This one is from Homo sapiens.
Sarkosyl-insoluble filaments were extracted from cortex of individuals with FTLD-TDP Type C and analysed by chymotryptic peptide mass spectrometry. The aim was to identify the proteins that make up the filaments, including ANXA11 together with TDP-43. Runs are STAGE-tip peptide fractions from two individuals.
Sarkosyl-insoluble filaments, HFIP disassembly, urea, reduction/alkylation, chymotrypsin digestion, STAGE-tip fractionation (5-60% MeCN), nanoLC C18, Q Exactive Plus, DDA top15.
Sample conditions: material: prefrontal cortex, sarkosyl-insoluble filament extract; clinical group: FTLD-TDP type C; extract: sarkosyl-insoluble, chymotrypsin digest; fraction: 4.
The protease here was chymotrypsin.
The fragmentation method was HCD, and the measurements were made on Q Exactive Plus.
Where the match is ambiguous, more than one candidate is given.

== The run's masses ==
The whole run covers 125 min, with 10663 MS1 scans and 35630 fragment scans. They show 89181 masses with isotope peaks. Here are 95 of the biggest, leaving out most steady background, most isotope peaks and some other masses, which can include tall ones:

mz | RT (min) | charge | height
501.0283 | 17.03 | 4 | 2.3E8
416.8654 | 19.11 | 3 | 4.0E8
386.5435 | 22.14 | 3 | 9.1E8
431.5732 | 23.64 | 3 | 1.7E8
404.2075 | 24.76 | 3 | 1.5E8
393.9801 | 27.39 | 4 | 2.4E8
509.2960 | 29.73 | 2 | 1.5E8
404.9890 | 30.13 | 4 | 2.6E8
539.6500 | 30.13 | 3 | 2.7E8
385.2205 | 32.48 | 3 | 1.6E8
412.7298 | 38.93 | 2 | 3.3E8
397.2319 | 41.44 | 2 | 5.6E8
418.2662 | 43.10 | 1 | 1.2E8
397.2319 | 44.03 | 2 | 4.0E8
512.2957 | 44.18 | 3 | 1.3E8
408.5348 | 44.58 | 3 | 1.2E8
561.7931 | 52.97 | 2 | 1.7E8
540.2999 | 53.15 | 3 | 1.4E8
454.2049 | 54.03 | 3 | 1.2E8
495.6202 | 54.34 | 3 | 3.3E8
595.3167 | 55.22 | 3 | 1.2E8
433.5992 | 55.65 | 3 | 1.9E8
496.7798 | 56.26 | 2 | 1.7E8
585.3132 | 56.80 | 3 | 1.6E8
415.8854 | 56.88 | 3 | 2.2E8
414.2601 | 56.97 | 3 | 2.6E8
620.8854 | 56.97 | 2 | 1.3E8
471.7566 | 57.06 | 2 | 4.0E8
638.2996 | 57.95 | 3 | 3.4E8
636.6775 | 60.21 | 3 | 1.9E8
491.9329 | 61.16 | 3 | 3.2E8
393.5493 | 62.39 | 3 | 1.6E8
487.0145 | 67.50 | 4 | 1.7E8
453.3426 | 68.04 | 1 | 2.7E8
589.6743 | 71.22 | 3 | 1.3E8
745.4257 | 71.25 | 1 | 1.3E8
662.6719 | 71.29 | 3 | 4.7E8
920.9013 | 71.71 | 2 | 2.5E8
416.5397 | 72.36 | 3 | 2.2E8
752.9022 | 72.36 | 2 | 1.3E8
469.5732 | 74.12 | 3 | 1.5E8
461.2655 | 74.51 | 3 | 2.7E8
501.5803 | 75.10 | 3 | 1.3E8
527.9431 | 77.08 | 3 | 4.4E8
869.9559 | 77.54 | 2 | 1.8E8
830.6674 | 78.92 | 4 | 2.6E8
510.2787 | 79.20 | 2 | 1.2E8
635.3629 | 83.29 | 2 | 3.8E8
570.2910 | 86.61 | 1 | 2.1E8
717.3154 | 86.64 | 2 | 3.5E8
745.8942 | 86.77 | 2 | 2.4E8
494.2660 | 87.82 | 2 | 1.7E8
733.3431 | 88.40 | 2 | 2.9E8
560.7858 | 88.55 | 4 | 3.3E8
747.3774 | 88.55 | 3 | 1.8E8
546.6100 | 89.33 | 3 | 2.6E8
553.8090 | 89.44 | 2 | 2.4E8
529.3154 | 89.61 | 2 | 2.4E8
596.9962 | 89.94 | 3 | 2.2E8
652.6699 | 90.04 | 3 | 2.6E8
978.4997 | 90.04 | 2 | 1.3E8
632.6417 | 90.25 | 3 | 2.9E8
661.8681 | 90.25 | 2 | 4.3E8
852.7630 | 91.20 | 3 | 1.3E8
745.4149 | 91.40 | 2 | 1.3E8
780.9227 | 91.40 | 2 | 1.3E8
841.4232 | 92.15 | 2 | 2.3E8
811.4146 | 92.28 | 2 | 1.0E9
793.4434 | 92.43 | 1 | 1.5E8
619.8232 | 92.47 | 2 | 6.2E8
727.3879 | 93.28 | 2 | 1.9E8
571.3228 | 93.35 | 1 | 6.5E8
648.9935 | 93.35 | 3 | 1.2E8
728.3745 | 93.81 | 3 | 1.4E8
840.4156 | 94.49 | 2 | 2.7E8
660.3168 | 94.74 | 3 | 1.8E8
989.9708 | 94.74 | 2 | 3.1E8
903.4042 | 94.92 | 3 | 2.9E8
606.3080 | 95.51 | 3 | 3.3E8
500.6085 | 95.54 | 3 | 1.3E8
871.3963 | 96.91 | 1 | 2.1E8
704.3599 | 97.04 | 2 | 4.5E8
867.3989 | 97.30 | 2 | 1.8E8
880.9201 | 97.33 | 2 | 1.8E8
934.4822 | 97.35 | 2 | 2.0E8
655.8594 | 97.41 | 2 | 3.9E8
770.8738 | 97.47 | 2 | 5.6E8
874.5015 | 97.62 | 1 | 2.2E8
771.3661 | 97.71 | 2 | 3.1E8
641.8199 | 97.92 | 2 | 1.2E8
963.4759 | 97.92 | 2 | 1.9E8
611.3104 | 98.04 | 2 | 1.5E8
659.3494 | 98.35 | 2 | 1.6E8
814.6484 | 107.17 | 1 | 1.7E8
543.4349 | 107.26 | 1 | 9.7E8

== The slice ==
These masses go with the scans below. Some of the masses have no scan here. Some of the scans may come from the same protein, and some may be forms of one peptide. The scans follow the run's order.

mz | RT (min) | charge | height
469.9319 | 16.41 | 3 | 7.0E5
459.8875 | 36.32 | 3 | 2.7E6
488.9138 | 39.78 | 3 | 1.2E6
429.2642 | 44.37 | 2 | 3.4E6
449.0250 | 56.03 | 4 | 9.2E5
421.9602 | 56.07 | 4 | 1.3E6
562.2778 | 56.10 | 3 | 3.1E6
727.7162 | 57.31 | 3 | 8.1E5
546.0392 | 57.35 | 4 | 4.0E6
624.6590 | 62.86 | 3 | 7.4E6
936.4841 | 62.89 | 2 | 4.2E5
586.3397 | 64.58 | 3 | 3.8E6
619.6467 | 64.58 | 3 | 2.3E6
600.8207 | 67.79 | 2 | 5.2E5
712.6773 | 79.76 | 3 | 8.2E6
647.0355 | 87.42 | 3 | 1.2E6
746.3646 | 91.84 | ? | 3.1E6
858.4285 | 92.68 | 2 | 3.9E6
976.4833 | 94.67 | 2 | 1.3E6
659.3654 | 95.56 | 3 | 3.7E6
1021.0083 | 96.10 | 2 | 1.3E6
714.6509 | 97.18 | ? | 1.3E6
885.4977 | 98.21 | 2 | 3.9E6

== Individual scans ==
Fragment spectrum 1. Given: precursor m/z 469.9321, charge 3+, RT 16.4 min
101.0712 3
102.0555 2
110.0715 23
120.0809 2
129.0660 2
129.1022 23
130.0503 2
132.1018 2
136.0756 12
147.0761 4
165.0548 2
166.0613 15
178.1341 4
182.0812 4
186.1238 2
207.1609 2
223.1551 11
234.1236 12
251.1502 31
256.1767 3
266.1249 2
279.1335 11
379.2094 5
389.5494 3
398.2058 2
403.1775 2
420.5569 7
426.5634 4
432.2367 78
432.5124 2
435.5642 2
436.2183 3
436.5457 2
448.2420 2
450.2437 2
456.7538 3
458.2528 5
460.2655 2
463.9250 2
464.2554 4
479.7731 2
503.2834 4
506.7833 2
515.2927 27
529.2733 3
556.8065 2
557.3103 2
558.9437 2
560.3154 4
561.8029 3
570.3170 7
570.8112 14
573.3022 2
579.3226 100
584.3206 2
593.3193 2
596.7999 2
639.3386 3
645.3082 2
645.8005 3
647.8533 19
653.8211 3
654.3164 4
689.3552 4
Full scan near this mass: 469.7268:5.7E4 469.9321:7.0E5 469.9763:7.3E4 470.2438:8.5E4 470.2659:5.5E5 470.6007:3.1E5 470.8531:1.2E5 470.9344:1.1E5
Explained peaks:
ion	m/z
y10^2	579.32
b4-18	432.24
b2	251.15
y9^2	515.29
imm(H)	110.07
y11^2	647.85
y10-17^2	570.81
a2	223.16
y10-18^2	570.32
b3	379.21
y1	147.08
y5	560.32
precursor-17^3	464.26
y6	689.36
imm(Q)	101.07
int. RV	256.18
y11-17^2	639.34
precursor-18^3	463.93
int. HQ	266.12
y1-17	130.05
b4	450.24
imm(E)	102.06
y8^2	479.77
y9-17^2	506.78
y1-18	129.07
Potential peptides:
1) LHQALREGTRVQ, 99%

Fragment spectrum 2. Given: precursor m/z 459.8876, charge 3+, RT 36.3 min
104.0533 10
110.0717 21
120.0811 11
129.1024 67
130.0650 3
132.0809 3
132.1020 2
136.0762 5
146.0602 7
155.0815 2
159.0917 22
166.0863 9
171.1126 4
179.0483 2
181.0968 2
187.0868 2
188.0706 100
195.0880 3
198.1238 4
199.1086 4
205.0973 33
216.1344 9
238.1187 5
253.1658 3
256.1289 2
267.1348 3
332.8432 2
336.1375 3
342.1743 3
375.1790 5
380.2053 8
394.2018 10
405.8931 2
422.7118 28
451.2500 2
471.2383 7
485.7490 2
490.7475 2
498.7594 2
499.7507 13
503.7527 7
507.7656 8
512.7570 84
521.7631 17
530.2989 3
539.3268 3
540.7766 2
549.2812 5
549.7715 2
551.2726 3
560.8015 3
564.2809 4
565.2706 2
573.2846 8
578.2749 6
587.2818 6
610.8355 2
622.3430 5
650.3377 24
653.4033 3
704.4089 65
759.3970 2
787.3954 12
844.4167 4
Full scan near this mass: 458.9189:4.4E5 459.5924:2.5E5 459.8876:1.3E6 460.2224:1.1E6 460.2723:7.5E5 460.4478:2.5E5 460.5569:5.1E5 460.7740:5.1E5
Explained peaks:
ion	m/z
b10-18^2	512.76
y1	205.10
b8^2	422.71
b6	650.34
imm(W)	159.09
imm(H)	110.07
b10^2	521.76
b7	787.40
imm(M)	104.05
b7^2	394.20
b9^2	471.24
b11-18^2	578.27
b11^2	587.28
int. GPT-18	238.12
a6	622.34
b8	844.42
int. PT	199.11
int. PT-28	171.11
y2	336.14
int. HG	195.09
b2-17	253.17
int. PT-18	181.10
int. GPT	256.13
int. GP	155.08
a7	759.40
y1-18	187.09
Potential peptides:
1) LRDGAHHGPTMW, 99%

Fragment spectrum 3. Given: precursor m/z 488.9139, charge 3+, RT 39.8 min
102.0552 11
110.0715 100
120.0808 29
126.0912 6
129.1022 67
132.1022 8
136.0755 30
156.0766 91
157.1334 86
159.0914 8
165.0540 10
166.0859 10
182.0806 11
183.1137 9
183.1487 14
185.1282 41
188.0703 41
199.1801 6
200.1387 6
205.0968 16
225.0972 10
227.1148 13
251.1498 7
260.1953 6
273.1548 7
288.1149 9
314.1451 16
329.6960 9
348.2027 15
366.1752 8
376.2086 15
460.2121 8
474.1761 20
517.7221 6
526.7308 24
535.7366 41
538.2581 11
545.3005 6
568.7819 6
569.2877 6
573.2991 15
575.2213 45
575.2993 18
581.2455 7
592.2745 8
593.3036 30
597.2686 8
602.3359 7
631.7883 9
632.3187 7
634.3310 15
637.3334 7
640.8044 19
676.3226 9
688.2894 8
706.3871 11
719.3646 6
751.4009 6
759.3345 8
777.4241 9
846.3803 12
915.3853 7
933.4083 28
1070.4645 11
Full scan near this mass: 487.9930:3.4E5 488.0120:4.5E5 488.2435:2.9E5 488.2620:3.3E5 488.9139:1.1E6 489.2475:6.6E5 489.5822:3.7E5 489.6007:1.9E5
Explained peaks:
ion	m/z
imm(H)	110.07
y1	156.08
a2	157.13
y5	575.22
b2	185.13
y10^2	535.74
int. PLHSSA	593.30
y9	933.41
y10-18^2	526.73
y4	474.18
y12^2	640.80
y3	314.15
int. PLH	348.20
y2	227.11
y8	846.38
b7	706.39
y10	1070.46
int. HS	225.10
y5^2	288.11
y13^2	676.32
b8	777.42
y11^2	592.27
int. LH	251.15
Potential peptides:
1) LAPLHSSAITC(cam)SAH, 99%

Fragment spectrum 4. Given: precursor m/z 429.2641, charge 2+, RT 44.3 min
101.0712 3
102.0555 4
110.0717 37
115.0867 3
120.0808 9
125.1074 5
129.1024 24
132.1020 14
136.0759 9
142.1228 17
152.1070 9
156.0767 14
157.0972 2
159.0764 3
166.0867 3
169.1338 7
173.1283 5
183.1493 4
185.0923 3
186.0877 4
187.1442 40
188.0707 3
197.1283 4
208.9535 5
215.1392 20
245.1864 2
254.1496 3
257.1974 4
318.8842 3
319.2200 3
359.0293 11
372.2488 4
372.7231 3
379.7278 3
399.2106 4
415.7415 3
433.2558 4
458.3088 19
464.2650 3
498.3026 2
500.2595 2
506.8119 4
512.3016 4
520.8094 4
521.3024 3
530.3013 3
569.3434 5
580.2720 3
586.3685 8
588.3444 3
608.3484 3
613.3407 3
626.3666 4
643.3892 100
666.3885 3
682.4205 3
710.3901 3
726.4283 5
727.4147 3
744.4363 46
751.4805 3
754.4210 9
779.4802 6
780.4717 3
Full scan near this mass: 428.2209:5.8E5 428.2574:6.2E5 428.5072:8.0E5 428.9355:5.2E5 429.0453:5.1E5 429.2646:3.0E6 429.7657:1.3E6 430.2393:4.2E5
Explained peaks:
ion	m/z
y6	643.39
y7	744.44
a2	187.14
b2	215.14
y4	458.31
y1	132.10
y5	586.37
y5-17	569.34
b7	726.43
b2-18	197.13
y6-17	626.37
int. GQ	186.09
int. GQGR	399.21
b3-18	254.15
int. TG	159.08
b6	613.34
imm(Q)	101.07
y7^2	372.72
y7-17	727.41
y2	245.19
Potential peptides:
1) LTGQGRLL, 99%

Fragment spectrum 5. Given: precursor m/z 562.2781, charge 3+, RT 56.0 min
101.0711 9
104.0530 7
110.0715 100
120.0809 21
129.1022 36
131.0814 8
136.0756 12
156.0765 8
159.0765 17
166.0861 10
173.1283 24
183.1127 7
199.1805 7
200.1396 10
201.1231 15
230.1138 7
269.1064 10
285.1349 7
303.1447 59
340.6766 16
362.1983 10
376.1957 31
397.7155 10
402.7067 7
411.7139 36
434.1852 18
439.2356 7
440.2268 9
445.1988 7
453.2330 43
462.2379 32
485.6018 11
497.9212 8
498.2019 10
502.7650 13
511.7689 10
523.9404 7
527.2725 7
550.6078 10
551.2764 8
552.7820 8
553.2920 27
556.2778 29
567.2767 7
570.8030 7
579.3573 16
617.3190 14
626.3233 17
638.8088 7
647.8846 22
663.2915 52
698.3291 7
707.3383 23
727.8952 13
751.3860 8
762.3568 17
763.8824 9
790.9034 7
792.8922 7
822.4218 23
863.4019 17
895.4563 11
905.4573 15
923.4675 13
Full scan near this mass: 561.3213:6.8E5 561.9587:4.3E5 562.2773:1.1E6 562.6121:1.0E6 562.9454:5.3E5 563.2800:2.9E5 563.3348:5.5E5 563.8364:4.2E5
Explained peaks:
ion	m/z
imm(H)	110.07
y2	303.14
y5	663.29
b9-18^2	453.23
b8^2	411.71
b9^2	462.24
b7^2	376.20
precursor-18^3	556.28
b11-18^2	553.29
int. TV-28	173.13
y12^2	707.34
b8	822.42
imm(F)	120.08
y3	434.19
y6	762.36
b12^2	626.32
b2	159.08
y7	863.40
b6^2	340.68
int. TV	201.12
b9-18	905.46
b12-18^2	617.32
b9	923.47
b10-18^2	502.77
y1	166.09
int. MH	269.11
b10^2	511.77
y13^2	763.88
imm(Q)	101.07
b7	751.39
a2	131.08
b8-18^2	402.71
y2-18	285.13
int. TQ	230.11
int. TV-18	183.11
y12-18^2	698.33
imm(M)	104.05
y11^2	638.81
Potential peptides:
1) TGLHRDAATVTQMHF, 99%

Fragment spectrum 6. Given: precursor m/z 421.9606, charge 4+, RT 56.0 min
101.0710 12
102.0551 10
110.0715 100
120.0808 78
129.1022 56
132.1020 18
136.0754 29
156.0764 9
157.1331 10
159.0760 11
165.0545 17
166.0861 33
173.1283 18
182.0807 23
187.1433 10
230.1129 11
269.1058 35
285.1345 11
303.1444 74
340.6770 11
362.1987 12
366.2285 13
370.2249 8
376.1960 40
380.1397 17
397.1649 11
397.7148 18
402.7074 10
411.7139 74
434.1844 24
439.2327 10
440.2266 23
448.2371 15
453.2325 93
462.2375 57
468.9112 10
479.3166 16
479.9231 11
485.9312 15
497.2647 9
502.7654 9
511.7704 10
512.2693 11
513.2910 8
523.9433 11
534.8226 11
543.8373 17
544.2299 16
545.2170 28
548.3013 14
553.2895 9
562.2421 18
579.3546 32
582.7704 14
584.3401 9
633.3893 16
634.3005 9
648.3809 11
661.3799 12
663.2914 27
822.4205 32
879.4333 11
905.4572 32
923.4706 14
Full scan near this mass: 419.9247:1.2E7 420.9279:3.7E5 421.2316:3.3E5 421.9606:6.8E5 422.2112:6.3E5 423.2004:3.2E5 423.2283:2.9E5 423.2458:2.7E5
The same neutral mass as scan 5, in a different charge state and at about the same time. The peaks in common include that scan's b8^2, b9, b9^2, b10^2, y1, y2, y3 and y5.
Explained peaks:
ion	m/z
imm(H)	110.07
b9-18^2	453.23
imm(F)	120.08
y2	303.14
b8^2	411.71
b9^2	462.24
b7^2	376.20
int. MH	269.11
y1	166.09
b9-18	905.46
b8	822.42
y4-17	545.22
y5	663.29
y3	434.18
y4	562.24
y4-18	544.23
b9	923.47
imm(Q)	101.07
b6^2	340.68
b10^2 M+1	512.27
int. QMH	397.16
int. TQ	230.11
y2-18	285.13
b2	159.08
b8-18^2	402.71
b10^2	511.77
b10-18^2	502.77
b11-18^2	553.29
Potential peptides:
1) TGLHRDAATVTQMHF, 99%

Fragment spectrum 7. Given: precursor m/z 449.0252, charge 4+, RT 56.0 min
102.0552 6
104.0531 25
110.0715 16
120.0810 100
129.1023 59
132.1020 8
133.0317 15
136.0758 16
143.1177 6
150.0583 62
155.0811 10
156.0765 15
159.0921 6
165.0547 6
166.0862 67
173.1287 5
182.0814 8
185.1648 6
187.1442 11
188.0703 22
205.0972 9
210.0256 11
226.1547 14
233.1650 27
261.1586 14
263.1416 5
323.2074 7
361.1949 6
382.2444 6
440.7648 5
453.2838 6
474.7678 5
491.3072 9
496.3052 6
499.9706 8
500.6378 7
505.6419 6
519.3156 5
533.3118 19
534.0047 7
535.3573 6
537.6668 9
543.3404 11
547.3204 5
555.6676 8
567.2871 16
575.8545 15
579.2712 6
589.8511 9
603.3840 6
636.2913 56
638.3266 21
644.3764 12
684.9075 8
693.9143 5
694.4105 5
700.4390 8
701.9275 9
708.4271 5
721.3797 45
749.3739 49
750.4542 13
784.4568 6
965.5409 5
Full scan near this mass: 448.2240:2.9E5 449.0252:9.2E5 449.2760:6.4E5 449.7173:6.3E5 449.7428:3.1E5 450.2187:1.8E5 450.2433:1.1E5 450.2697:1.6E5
Explained peaks:
ion	m/z
imm(F)	120.08
y1	166.09
b2	226.15
y2-18	261.16
b12^2	644.38
b15^3	543.34
y15^3	555.67
y6	700.44
int. PPK	323.21
imm(E)	102.06
y14^2	784.46
b14^3	505.64
y5	603.38
int. PPKVL	535.36
b4	382.24
b13^2	708.43
b10^2	547.32
Potential peptides:
1) KPGVEAIRKNPPKVLF, 99%

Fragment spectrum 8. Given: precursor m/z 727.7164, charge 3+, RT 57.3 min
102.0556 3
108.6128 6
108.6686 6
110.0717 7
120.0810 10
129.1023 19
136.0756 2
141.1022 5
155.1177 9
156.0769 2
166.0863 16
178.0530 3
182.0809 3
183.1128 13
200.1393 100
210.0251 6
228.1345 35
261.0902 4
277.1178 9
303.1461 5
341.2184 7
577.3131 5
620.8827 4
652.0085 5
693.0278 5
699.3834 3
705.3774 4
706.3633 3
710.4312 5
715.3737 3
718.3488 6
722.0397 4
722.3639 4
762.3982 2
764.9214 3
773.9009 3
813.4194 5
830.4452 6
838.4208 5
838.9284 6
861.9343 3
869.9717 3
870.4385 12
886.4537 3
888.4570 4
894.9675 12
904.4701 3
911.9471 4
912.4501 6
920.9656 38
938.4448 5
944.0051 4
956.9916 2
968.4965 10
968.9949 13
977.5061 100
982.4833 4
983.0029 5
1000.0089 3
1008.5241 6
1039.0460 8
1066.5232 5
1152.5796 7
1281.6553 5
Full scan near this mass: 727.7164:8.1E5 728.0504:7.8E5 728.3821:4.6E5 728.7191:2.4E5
Explained peaks:
ion	m/z
y17^2	977.51
a2	200.14
y16^2	920.97
b2	228.13
y1	166.09
y17-17^2	968.99
y15^2	870.44
imm(F)	120.08
y17-18^2	968.50
y2-18	277.12
b3	341.22
y16-17^2	912.45
b18^2	1008.52
y8	938.44
y9	1066.52
y17^3	652.01
y14^2	813.42
y11	1281.66
int. ME	261.09
y12^2	705.38
b17^2	944.01
precursor-17^3	722.04
y16-18^2	911.95
b18-17^2	1000.01
b16-17^2	869.97
y15-17^2	861.93
imm(E)	102.06
Potential peptides:
1) NILTNSEKSKKAREGVMEF, 99%

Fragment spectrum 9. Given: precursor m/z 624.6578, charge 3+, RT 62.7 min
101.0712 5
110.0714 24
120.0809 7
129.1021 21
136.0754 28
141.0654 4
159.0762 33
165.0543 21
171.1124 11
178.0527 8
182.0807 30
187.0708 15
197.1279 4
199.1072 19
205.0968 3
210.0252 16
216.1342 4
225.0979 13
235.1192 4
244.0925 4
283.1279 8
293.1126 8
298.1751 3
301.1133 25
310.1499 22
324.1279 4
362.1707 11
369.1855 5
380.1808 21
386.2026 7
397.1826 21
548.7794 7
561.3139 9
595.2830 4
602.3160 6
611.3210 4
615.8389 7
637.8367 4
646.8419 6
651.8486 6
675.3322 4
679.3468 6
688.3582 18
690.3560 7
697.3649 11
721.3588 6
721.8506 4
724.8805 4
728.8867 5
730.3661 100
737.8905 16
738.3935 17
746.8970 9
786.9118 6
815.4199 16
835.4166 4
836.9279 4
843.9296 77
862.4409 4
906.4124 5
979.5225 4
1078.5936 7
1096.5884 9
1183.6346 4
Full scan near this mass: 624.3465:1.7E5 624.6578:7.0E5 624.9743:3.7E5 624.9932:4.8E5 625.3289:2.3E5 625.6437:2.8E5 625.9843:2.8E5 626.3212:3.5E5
Explained peaks:
ion	m/z
y1	182.08
imm(Y)	136.08
imm(H)	110.07
b3	310.15
b4	397.18
y3	380.18
b14-18^2	688.36
y14^2	738.39
b15-18^2	737.89
b14^2	697.36
y3-18	362.17
b15^2	746.90
y2	283.13
b11^2	548.78
b13^2	646.84
a4	369.19
b9	862.44
b6	595.28
b13-18^2	637.84
int. TPV	298.18
Potential peptides:
1) TAHSPTPVAPHPVTVPTY, 99%

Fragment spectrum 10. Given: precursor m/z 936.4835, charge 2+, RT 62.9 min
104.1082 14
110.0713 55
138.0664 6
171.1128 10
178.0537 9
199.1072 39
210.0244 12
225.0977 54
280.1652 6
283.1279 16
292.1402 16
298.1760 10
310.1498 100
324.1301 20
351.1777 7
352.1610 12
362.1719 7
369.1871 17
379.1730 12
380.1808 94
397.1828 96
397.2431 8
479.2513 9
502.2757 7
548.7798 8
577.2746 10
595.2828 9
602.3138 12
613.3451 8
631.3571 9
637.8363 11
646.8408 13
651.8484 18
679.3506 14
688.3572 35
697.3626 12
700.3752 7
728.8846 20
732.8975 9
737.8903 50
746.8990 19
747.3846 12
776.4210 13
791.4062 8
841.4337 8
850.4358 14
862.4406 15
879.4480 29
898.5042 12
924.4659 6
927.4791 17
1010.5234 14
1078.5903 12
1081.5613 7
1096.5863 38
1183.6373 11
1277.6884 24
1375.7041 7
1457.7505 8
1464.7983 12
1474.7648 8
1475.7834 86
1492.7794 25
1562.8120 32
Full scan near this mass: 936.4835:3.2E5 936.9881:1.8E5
The same neutral mass as scan 9, in a different charge state and at about the same time. Recurring here: that scan's b6, b9, b11^2, b13^2, b14^2, b15^2, y2 and y3.
Explained peaks:
ion	m/z
b3	310.15
b4	397.18
y3	380.18
y14	1475.78
imm(H)	110.07
int. HS	225.10
b15-18^2	737.89
int. PT	199.11
b14-18^2	688.36
y15	1562.81
b15	1492.78
y12	1277.69
b15^2	746.90
a4	369.19
precursor-18^2	927.48
y2	283.13
b3-18	292.14
b9	862.44
y9	1010.52
y16^2	850.44
y7	776.42
b13^2	646.84
b14^2	697.36
b4-18	379.17
a15	1464.80
b13-18^2	637.84
int. VA	171.11
int. TPV	298.18
b6-18	577.27
y4	479.25
b6	595.28
int. PHPVTV	631.36
b11^2	548.78
b8	791.41
y16-18^2	841.43
b15-18	1474.76
int. PVTV	397.24
b14-18	1375.70
int. PVAPH	502.28
y10	1081.56
y3-18	362.17
int. TPV-18	280.17
Potential peptides:
1) TAHSPTPVAPHPVTVPTY, 99%

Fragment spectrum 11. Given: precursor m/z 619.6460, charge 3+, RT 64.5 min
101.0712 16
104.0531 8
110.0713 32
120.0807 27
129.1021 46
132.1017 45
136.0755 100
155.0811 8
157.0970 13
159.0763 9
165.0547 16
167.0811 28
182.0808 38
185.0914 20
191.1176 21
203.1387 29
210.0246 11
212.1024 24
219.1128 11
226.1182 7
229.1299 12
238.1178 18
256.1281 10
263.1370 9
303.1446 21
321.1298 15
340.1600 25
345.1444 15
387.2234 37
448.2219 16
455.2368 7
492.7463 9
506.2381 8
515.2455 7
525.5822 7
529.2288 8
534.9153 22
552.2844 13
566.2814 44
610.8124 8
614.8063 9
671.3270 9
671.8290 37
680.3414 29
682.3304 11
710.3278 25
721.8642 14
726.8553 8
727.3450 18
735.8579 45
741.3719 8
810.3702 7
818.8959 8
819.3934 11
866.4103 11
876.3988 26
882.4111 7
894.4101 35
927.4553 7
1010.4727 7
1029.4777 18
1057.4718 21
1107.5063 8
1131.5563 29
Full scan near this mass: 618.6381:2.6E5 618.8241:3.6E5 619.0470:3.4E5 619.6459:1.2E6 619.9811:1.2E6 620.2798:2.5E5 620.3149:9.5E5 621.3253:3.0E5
Explained peaks:
ion	m/z
b13^2	735.86
y1	132.10
b10^2	566.28
y4	387.22
b12^2	671.83
imm(H)	110.07
b10	1131.56
y2	203.14
imm(F)	120.08
int. PNQ	340.16
a2	191.12
b13-17^2	727.35
int. PSA-18	238.12
imm(Q)	101.07
b2	219.11
b15-17^2	819.39
int. PSA	256.13
b9^2	492.75
b11^2	614.81
b13-18^2	726.86
b15-18^2	818.90
Potential peptides:
1) AFNKTVEHGFPNQPSAL, 99%

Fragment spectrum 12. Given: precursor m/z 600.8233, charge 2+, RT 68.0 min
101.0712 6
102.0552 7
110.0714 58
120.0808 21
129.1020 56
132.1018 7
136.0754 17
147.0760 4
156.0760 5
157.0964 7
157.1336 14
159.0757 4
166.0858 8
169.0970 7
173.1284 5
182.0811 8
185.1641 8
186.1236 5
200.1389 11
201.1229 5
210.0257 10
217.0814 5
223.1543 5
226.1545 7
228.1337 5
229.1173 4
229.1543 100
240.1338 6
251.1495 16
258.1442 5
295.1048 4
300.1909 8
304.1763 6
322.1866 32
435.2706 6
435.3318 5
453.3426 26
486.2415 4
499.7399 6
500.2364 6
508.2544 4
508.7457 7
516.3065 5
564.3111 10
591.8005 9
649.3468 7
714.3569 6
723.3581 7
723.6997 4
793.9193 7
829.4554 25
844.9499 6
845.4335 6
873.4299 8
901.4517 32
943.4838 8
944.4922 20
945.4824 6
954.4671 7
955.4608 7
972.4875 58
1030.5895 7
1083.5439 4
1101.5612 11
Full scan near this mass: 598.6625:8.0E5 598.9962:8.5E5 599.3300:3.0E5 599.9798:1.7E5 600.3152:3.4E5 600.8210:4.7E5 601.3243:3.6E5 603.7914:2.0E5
Explained peaks:
ion	m/z
y2	229.15
b9	972.49
a2	129.10
b8	901.45
y7	829.46
imm(F)	120.08
a9	944.49
y10	1101.56
y3	300.19
y1	132.10
int. AP	169.10
b9-17	955.46
b2	157.10
imm(E)	102.06
b3-18	240.13
int. RF	304.18
b3	258.14
int. GT	159.08
Potential peptides:
1) VGTNPRFEAPL, 99%

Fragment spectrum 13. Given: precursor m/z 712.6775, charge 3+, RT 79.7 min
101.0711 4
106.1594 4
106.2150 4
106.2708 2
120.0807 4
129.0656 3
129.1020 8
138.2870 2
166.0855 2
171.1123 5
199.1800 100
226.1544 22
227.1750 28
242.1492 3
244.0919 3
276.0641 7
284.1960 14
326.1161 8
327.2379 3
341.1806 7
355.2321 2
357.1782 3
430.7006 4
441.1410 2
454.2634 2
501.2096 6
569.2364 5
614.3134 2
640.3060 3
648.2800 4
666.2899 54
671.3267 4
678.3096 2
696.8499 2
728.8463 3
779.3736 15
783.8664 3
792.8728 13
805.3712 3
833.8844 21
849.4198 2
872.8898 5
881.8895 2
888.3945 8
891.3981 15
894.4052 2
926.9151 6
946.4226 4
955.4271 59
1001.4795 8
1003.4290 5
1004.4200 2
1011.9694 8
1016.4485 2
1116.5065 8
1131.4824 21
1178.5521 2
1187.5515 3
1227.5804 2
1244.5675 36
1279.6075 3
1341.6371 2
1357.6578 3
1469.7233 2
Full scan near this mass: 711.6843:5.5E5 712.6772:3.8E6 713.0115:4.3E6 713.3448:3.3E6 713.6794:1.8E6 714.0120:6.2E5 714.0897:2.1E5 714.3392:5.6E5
Explained peaks:
ion	m/z
a2	199.18
y17^2	955.43
y5	666.29
b2	227.18
int. PK	226.15
y14^2	833.88
y6	779.37
y15^2	891.40
b3	284.20
y18^2	1011.97
y2	326.12
int. PKD	341.18
int. DC(cam)	276.06
int. PKDC(cam)	501.21
y16^2	926.92
int. LG	171.11
y4	569.24
y17-18^2	946.42
imm(Q)	101.07
y5-18	648.28
imm(F)	120.08
int. LGA	242.15
int. GA	129.07
b13	1357.66
y13^2	805.37
a4	327.24
y10	1279.61
y10^2	640.31
int. QDL	357.18
int. QD	244.09
y3	441.14
b4	355.23
y9	1178.55
y11^2	696.85
int. DLPK	454.26
y7	894.41
y1	166.09
Potential peptides:
1) LLGADGGC(cam)ITRQDLPKDC(cam)F, 99%

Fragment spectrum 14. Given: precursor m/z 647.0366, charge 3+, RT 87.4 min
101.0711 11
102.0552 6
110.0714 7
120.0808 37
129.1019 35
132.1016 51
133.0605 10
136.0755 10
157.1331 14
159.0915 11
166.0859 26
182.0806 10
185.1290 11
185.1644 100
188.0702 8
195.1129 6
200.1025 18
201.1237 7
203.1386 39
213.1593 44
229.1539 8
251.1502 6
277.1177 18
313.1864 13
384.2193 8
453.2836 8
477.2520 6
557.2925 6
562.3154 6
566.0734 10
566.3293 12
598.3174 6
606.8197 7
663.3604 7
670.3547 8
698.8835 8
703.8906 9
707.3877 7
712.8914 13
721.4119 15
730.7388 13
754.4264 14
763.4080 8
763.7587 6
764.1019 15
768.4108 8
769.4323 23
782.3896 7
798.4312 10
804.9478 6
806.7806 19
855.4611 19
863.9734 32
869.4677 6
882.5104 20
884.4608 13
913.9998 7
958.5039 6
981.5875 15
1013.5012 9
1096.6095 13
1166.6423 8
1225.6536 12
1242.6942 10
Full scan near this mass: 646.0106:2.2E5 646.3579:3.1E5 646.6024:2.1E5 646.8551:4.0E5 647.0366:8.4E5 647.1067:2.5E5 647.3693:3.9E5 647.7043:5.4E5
Explained peaks:
ion	m/z
a2	185.16
y1	132.10
b2	213.16
y2	203.14
y17^2	863.97
b8	769.43
b9	882.51
y17-17^2	855.46
int. AQ	200.10
b10	981.59
b14^2	712.89
b11	1096.61
y3-18	313.19
b12	1225.65
y2-18	185.13
imm(Q)	101.07
y16-17^2	798.43
b14-18^2	703.89
y9	958.50
imm(E)	102.06
b16^2	804.95
Potential peptides:
1) LVNTARGGLVDEKALAQAL, 99%

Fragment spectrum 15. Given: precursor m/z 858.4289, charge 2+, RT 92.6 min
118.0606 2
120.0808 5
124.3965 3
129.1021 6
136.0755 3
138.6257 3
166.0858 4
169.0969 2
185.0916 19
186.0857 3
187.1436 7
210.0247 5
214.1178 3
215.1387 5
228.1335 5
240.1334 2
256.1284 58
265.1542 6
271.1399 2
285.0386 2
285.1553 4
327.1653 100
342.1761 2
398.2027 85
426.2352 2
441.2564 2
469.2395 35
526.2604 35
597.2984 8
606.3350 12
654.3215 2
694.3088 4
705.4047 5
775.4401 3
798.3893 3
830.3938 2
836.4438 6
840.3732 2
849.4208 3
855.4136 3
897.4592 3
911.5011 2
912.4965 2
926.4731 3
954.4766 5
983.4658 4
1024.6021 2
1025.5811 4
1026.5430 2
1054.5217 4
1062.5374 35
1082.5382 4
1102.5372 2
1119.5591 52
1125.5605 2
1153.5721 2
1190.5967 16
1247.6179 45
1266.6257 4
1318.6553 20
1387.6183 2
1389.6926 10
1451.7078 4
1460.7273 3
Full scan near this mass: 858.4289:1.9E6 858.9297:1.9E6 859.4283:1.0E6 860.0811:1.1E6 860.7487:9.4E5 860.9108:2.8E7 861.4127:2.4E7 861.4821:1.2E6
Explained peaks:
ion	m/z
b4	327.17
b5	398.20
b3	256.13
y10	1119.56
y12	1247.62
b7	526.26
b6	469.24
y9	1062.54
y13	1318.66
b2	185.09
y11	1190.60
y5	606.34
y14	1389.69
b8	597.30
y2	265.15
y7	836.44
a3	228.13
y6	705.40
imm(F)	120.08
int. GQV	285.16
b16	1451.71
y1	166.09
b14	1266.63
y15	1460.73
int. AAA	214.12
int. GQ	186.09
precursor-18^2	849.42
int. AAAG	271.14
b9	654.32
int. VRGQ	441.26
y10-17	1102.54
Potential peptides:
1) (ac)-AAAAAAGAGPEMVRGQVF, 99%

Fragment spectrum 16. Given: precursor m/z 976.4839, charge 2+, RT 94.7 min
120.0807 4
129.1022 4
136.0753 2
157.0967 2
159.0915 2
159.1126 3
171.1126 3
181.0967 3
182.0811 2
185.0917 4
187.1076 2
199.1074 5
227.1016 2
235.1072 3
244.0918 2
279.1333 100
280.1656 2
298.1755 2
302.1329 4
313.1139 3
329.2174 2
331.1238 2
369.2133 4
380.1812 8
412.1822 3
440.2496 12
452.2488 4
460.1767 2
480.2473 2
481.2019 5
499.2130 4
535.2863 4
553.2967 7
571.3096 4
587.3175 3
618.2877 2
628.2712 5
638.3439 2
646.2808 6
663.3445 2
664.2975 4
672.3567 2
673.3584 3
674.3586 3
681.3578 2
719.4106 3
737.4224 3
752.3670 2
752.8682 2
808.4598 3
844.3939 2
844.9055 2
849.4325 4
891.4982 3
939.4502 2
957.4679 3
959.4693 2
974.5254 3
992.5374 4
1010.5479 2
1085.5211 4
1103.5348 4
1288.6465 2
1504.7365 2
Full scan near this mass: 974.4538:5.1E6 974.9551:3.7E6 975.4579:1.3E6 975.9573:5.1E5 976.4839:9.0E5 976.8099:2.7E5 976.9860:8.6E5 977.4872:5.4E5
Explained peaks:
ion	m/z
y2	279.13
int. PTLQ	440.25
y3	380.18
b7-18	646.28
int. PT	199.11
b6-18	499.21
b11-18	1085.52
y8	849.43
b11	1103.53
b7	664.30
imm(F)	120.08
int. PTVATT	571.31
b3	302.13
int. PTVA	369.21
int. PT-18	181.10
b10-18	957.47
b5-18	412.18
a2	159.11
int. SF	235.11
int. VA	171.11
b2	187.11
y1	182.08
imm(Y)	136.08
int. PTV-18	280.17
int. DAG	244.09
int. DAGS	331.12
int. PTV	298.18
Potential peptides:
1) SVDAGSFPTLQPTVATTPY, 90%

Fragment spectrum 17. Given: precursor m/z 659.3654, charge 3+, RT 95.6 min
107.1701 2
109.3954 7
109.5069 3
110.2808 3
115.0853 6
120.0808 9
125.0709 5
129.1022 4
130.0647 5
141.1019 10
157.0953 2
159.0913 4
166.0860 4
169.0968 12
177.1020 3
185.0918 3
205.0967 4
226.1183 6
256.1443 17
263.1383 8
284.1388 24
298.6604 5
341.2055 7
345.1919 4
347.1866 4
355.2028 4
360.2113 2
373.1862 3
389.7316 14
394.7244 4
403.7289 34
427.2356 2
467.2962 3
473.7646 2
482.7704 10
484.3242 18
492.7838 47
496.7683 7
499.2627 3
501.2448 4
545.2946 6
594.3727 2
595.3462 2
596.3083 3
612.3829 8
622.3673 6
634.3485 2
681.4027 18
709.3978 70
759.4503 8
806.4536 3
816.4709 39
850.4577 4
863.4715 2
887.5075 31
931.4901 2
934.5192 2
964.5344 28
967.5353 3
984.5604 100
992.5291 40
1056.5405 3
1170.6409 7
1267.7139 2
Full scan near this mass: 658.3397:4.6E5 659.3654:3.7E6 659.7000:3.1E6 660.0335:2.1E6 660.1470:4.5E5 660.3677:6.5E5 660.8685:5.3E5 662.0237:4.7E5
Explained peaks:
ion	m/z
y9	984.56
b7	709.40
y9^2	492.78
b9	992.53
y7	816.47
b8^2	403.73
y8	887.51
a9	964.53
int. PW	284.14
y4	484.32
a7	681.40
int. PW-28	256.14
int. PA	169.10
int. PA-28	141.10
imm(F)	120.08
y5	612.38
y6	759.45
y10	1170.64
b9^2	496.77
b10^2	545.29
int. PRTGPL	622.37
int. QP	226.12
b6^2	298.66
b7^2	355.20
int. PAGFQ	501.24
imm(W)	159.09
int. GF	205.10
b8-18^2	394.72
b8	806.45
int. GF-28	177.10
y9-17	967.54
b2	185.09
b5	499.26
y4-17	467.30
b6	596.31
int. FQP	373.19
y11^2	634.35
a2	157.10
Potential peptides:
1) SPRTGPLPWPAGFQPRVL, 99%

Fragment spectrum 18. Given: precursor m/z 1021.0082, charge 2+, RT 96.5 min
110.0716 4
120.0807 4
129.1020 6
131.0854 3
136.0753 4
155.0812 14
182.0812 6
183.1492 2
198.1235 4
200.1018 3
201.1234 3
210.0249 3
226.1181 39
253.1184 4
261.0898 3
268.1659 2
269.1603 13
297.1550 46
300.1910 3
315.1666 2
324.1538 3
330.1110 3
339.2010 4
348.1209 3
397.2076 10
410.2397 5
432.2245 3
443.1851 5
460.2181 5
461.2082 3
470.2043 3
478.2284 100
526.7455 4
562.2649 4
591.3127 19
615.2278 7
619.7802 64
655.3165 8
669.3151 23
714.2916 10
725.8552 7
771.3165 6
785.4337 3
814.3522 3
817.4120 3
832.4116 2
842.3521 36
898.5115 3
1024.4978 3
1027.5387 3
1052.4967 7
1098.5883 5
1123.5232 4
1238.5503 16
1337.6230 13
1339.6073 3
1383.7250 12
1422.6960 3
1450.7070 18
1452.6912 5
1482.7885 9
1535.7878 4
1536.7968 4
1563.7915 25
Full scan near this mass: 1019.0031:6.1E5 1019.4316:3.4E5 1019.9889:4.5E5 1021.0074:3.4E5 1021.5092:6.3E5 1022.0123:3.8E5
Explained peaks:
ion	m/z
y5	478.23
b13^2	619.78
int. PGAA	297.16
int. GAP	226.12
b9	842.35
b16	1563.79
b14^2	669.32
y6	591.31
b15	1450.71
b13	1238.55
int. PG	155.08
b14	1337.62
b7	714.29
int. PIAD	397.21
b6	615.23
b11	1052.50
b15^2	725.86
y1	182.08
b8	771.32
imm(H)	110.07
b11^2	526.75
int. GAPI	339.20
a16 M+1	1536.80
imm(Y)	136.08
b12	1123.52
y2	253.12
a16	1535.79
b12^2	562.26
a9	814.35
b10^2	470.20
int. GAA	200.10
y3	324.15
a11	1024.50
int. LPG	268.17
Potential peptides:
1) (pyro)-QGHHGDVGAPIADVILPGAAY, 99%

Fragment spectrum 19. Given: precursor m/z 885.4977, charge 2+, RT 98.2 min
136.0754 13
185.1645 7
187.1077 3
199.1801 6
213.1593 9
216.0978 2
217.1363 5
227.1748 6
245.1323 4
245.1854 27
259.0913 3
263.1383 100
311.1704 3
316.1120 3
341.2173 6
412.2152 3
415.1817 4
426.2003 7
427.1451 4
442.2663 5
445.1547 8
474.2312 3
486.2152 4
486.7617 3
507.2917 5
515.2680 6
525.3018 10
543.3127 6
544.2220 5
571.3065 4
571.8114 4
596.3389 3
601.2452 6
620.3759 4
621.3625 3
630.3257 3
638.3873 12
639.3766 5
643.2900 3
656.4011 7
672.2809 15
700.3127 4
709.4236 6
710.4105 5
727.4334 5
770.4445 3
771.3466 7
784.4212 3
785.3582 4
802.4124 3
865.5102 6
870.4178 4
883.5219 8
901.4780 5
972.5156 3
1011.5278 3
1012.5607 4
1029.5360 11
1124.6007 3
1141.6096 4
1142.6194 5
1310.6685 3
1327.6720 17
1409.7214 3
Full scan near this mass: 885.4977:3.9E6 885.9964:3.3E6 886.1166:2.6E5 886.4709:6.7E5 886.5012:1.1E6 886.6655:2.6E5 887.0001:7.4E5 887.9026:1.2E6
Explained peaks:
ion	m/z
y2	245.19
b13	1327.67
b6-18	638.39
b5-18	525.30
b9	883.52
int. EEAD	445.15
b6	656.40
b9-18	865.51
b5	543.31
b7-18	709.42
a2	199.18
b3	341.22
b2	227.17
b7	727.43
b7-17	710.41
b11 M+1	1142.62
b4	442.27
b10	1012.56
b11	1141.61
int. GVEE	415.18
int. EAD	316.11
b14-17	1409.72
Potential peptides:
1) LLNTTIAGVEEADVVLL, 99%

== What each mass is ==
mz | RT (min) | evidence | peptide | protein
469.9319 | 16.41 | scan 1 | LHQALREGTRVQ | CTBP1
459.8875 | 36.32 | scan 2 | LRDGAHHGPTMW | LLGL1
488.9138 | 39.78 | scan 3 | LAPLHSSAITC(cam)SAH | LLGL1
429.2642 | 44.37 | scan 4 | LTGQGRLL | LLGL1
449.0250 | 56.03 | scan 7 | KPGVEAIRKNPPKVLF | NDUFS1
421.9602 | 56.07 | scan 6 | TGLHRDAATVTQMHF | LLGL1
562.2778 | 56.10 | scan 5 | TGLHRDAATVTQMHF | LLGL1
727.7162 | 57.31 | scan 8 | NILTNSEKSKKAREGVMEF | NDUFS1
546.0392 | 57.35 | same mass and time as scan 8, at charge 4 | NILTNSEKSKKAREGVMEF | NDUFS1
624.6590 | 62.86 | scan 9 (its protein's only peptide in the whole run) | TAHSPTPVAPHPVTVPTY | FAM168B (rests on one peptide)
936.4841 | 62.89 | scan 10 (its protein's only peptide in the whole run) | TAHSPTPVAPHPVTVPTY | FAM168B (rests on one peptide)
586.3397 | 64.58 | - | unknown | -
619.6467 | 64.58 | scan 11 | AFNKTVEHGFPNQPSAL | LLGL1
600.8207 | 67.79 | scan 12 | VGTNPRFEAPL | NDUFS1
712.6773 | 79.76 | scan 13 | LLGADGGC(cam)ITRQDLPKDC(cam)F | NDUFS1
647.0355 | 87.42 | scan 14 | LVNTARGGLVDEKALAQAL | CTBP1
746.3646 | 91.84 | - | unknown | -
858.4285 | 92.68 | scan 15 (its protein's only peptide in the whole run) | (ac)-AAAAAAGAGPEMVRGQVF | MAPK1 (rests on one peptide)
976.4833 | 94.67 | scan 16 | SVDAGSFPTLQPTVATTPY | LLGL1
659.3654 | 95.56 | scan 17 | SPRTGPLPWPAGFQPRVL | LLGL1
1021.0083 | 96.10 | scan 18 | (pyro)-QGHHGDVGAPIADVILPGAAY | NDUFS1
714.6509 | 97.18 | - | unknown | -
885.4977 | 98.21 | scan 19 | LLNTTIAGVEEADVVLL | NDUFS1

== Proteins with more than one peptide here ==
- Scans 1 and 14: 2 peptides of C-terminal-binding protein 1 (CTBP1, Q13363). These scans cover residues 146-157 and 261-279 of its 440 residues.
- Scans 2, 3, 4, 5, 6, 11, 16 and 17: 7 peptides of Lethal(2) giant larvae protein homolog 1 (LLGL1, Q15334). These scans cover residues 24-40, 69-91, 265-283, 387-400, 575-592 and 733-744 of its 1064 residues.
- Scans 7, 8, 12, 13, 18 and 19: 6 peptides of NADH-ubiquinone oxidoreductase 75 kDa subunit, mitochondrial (NDUFS1, P28331). These scans cover residues 101-119, 386-413, 531-565 and 569-589 of its 727 residues.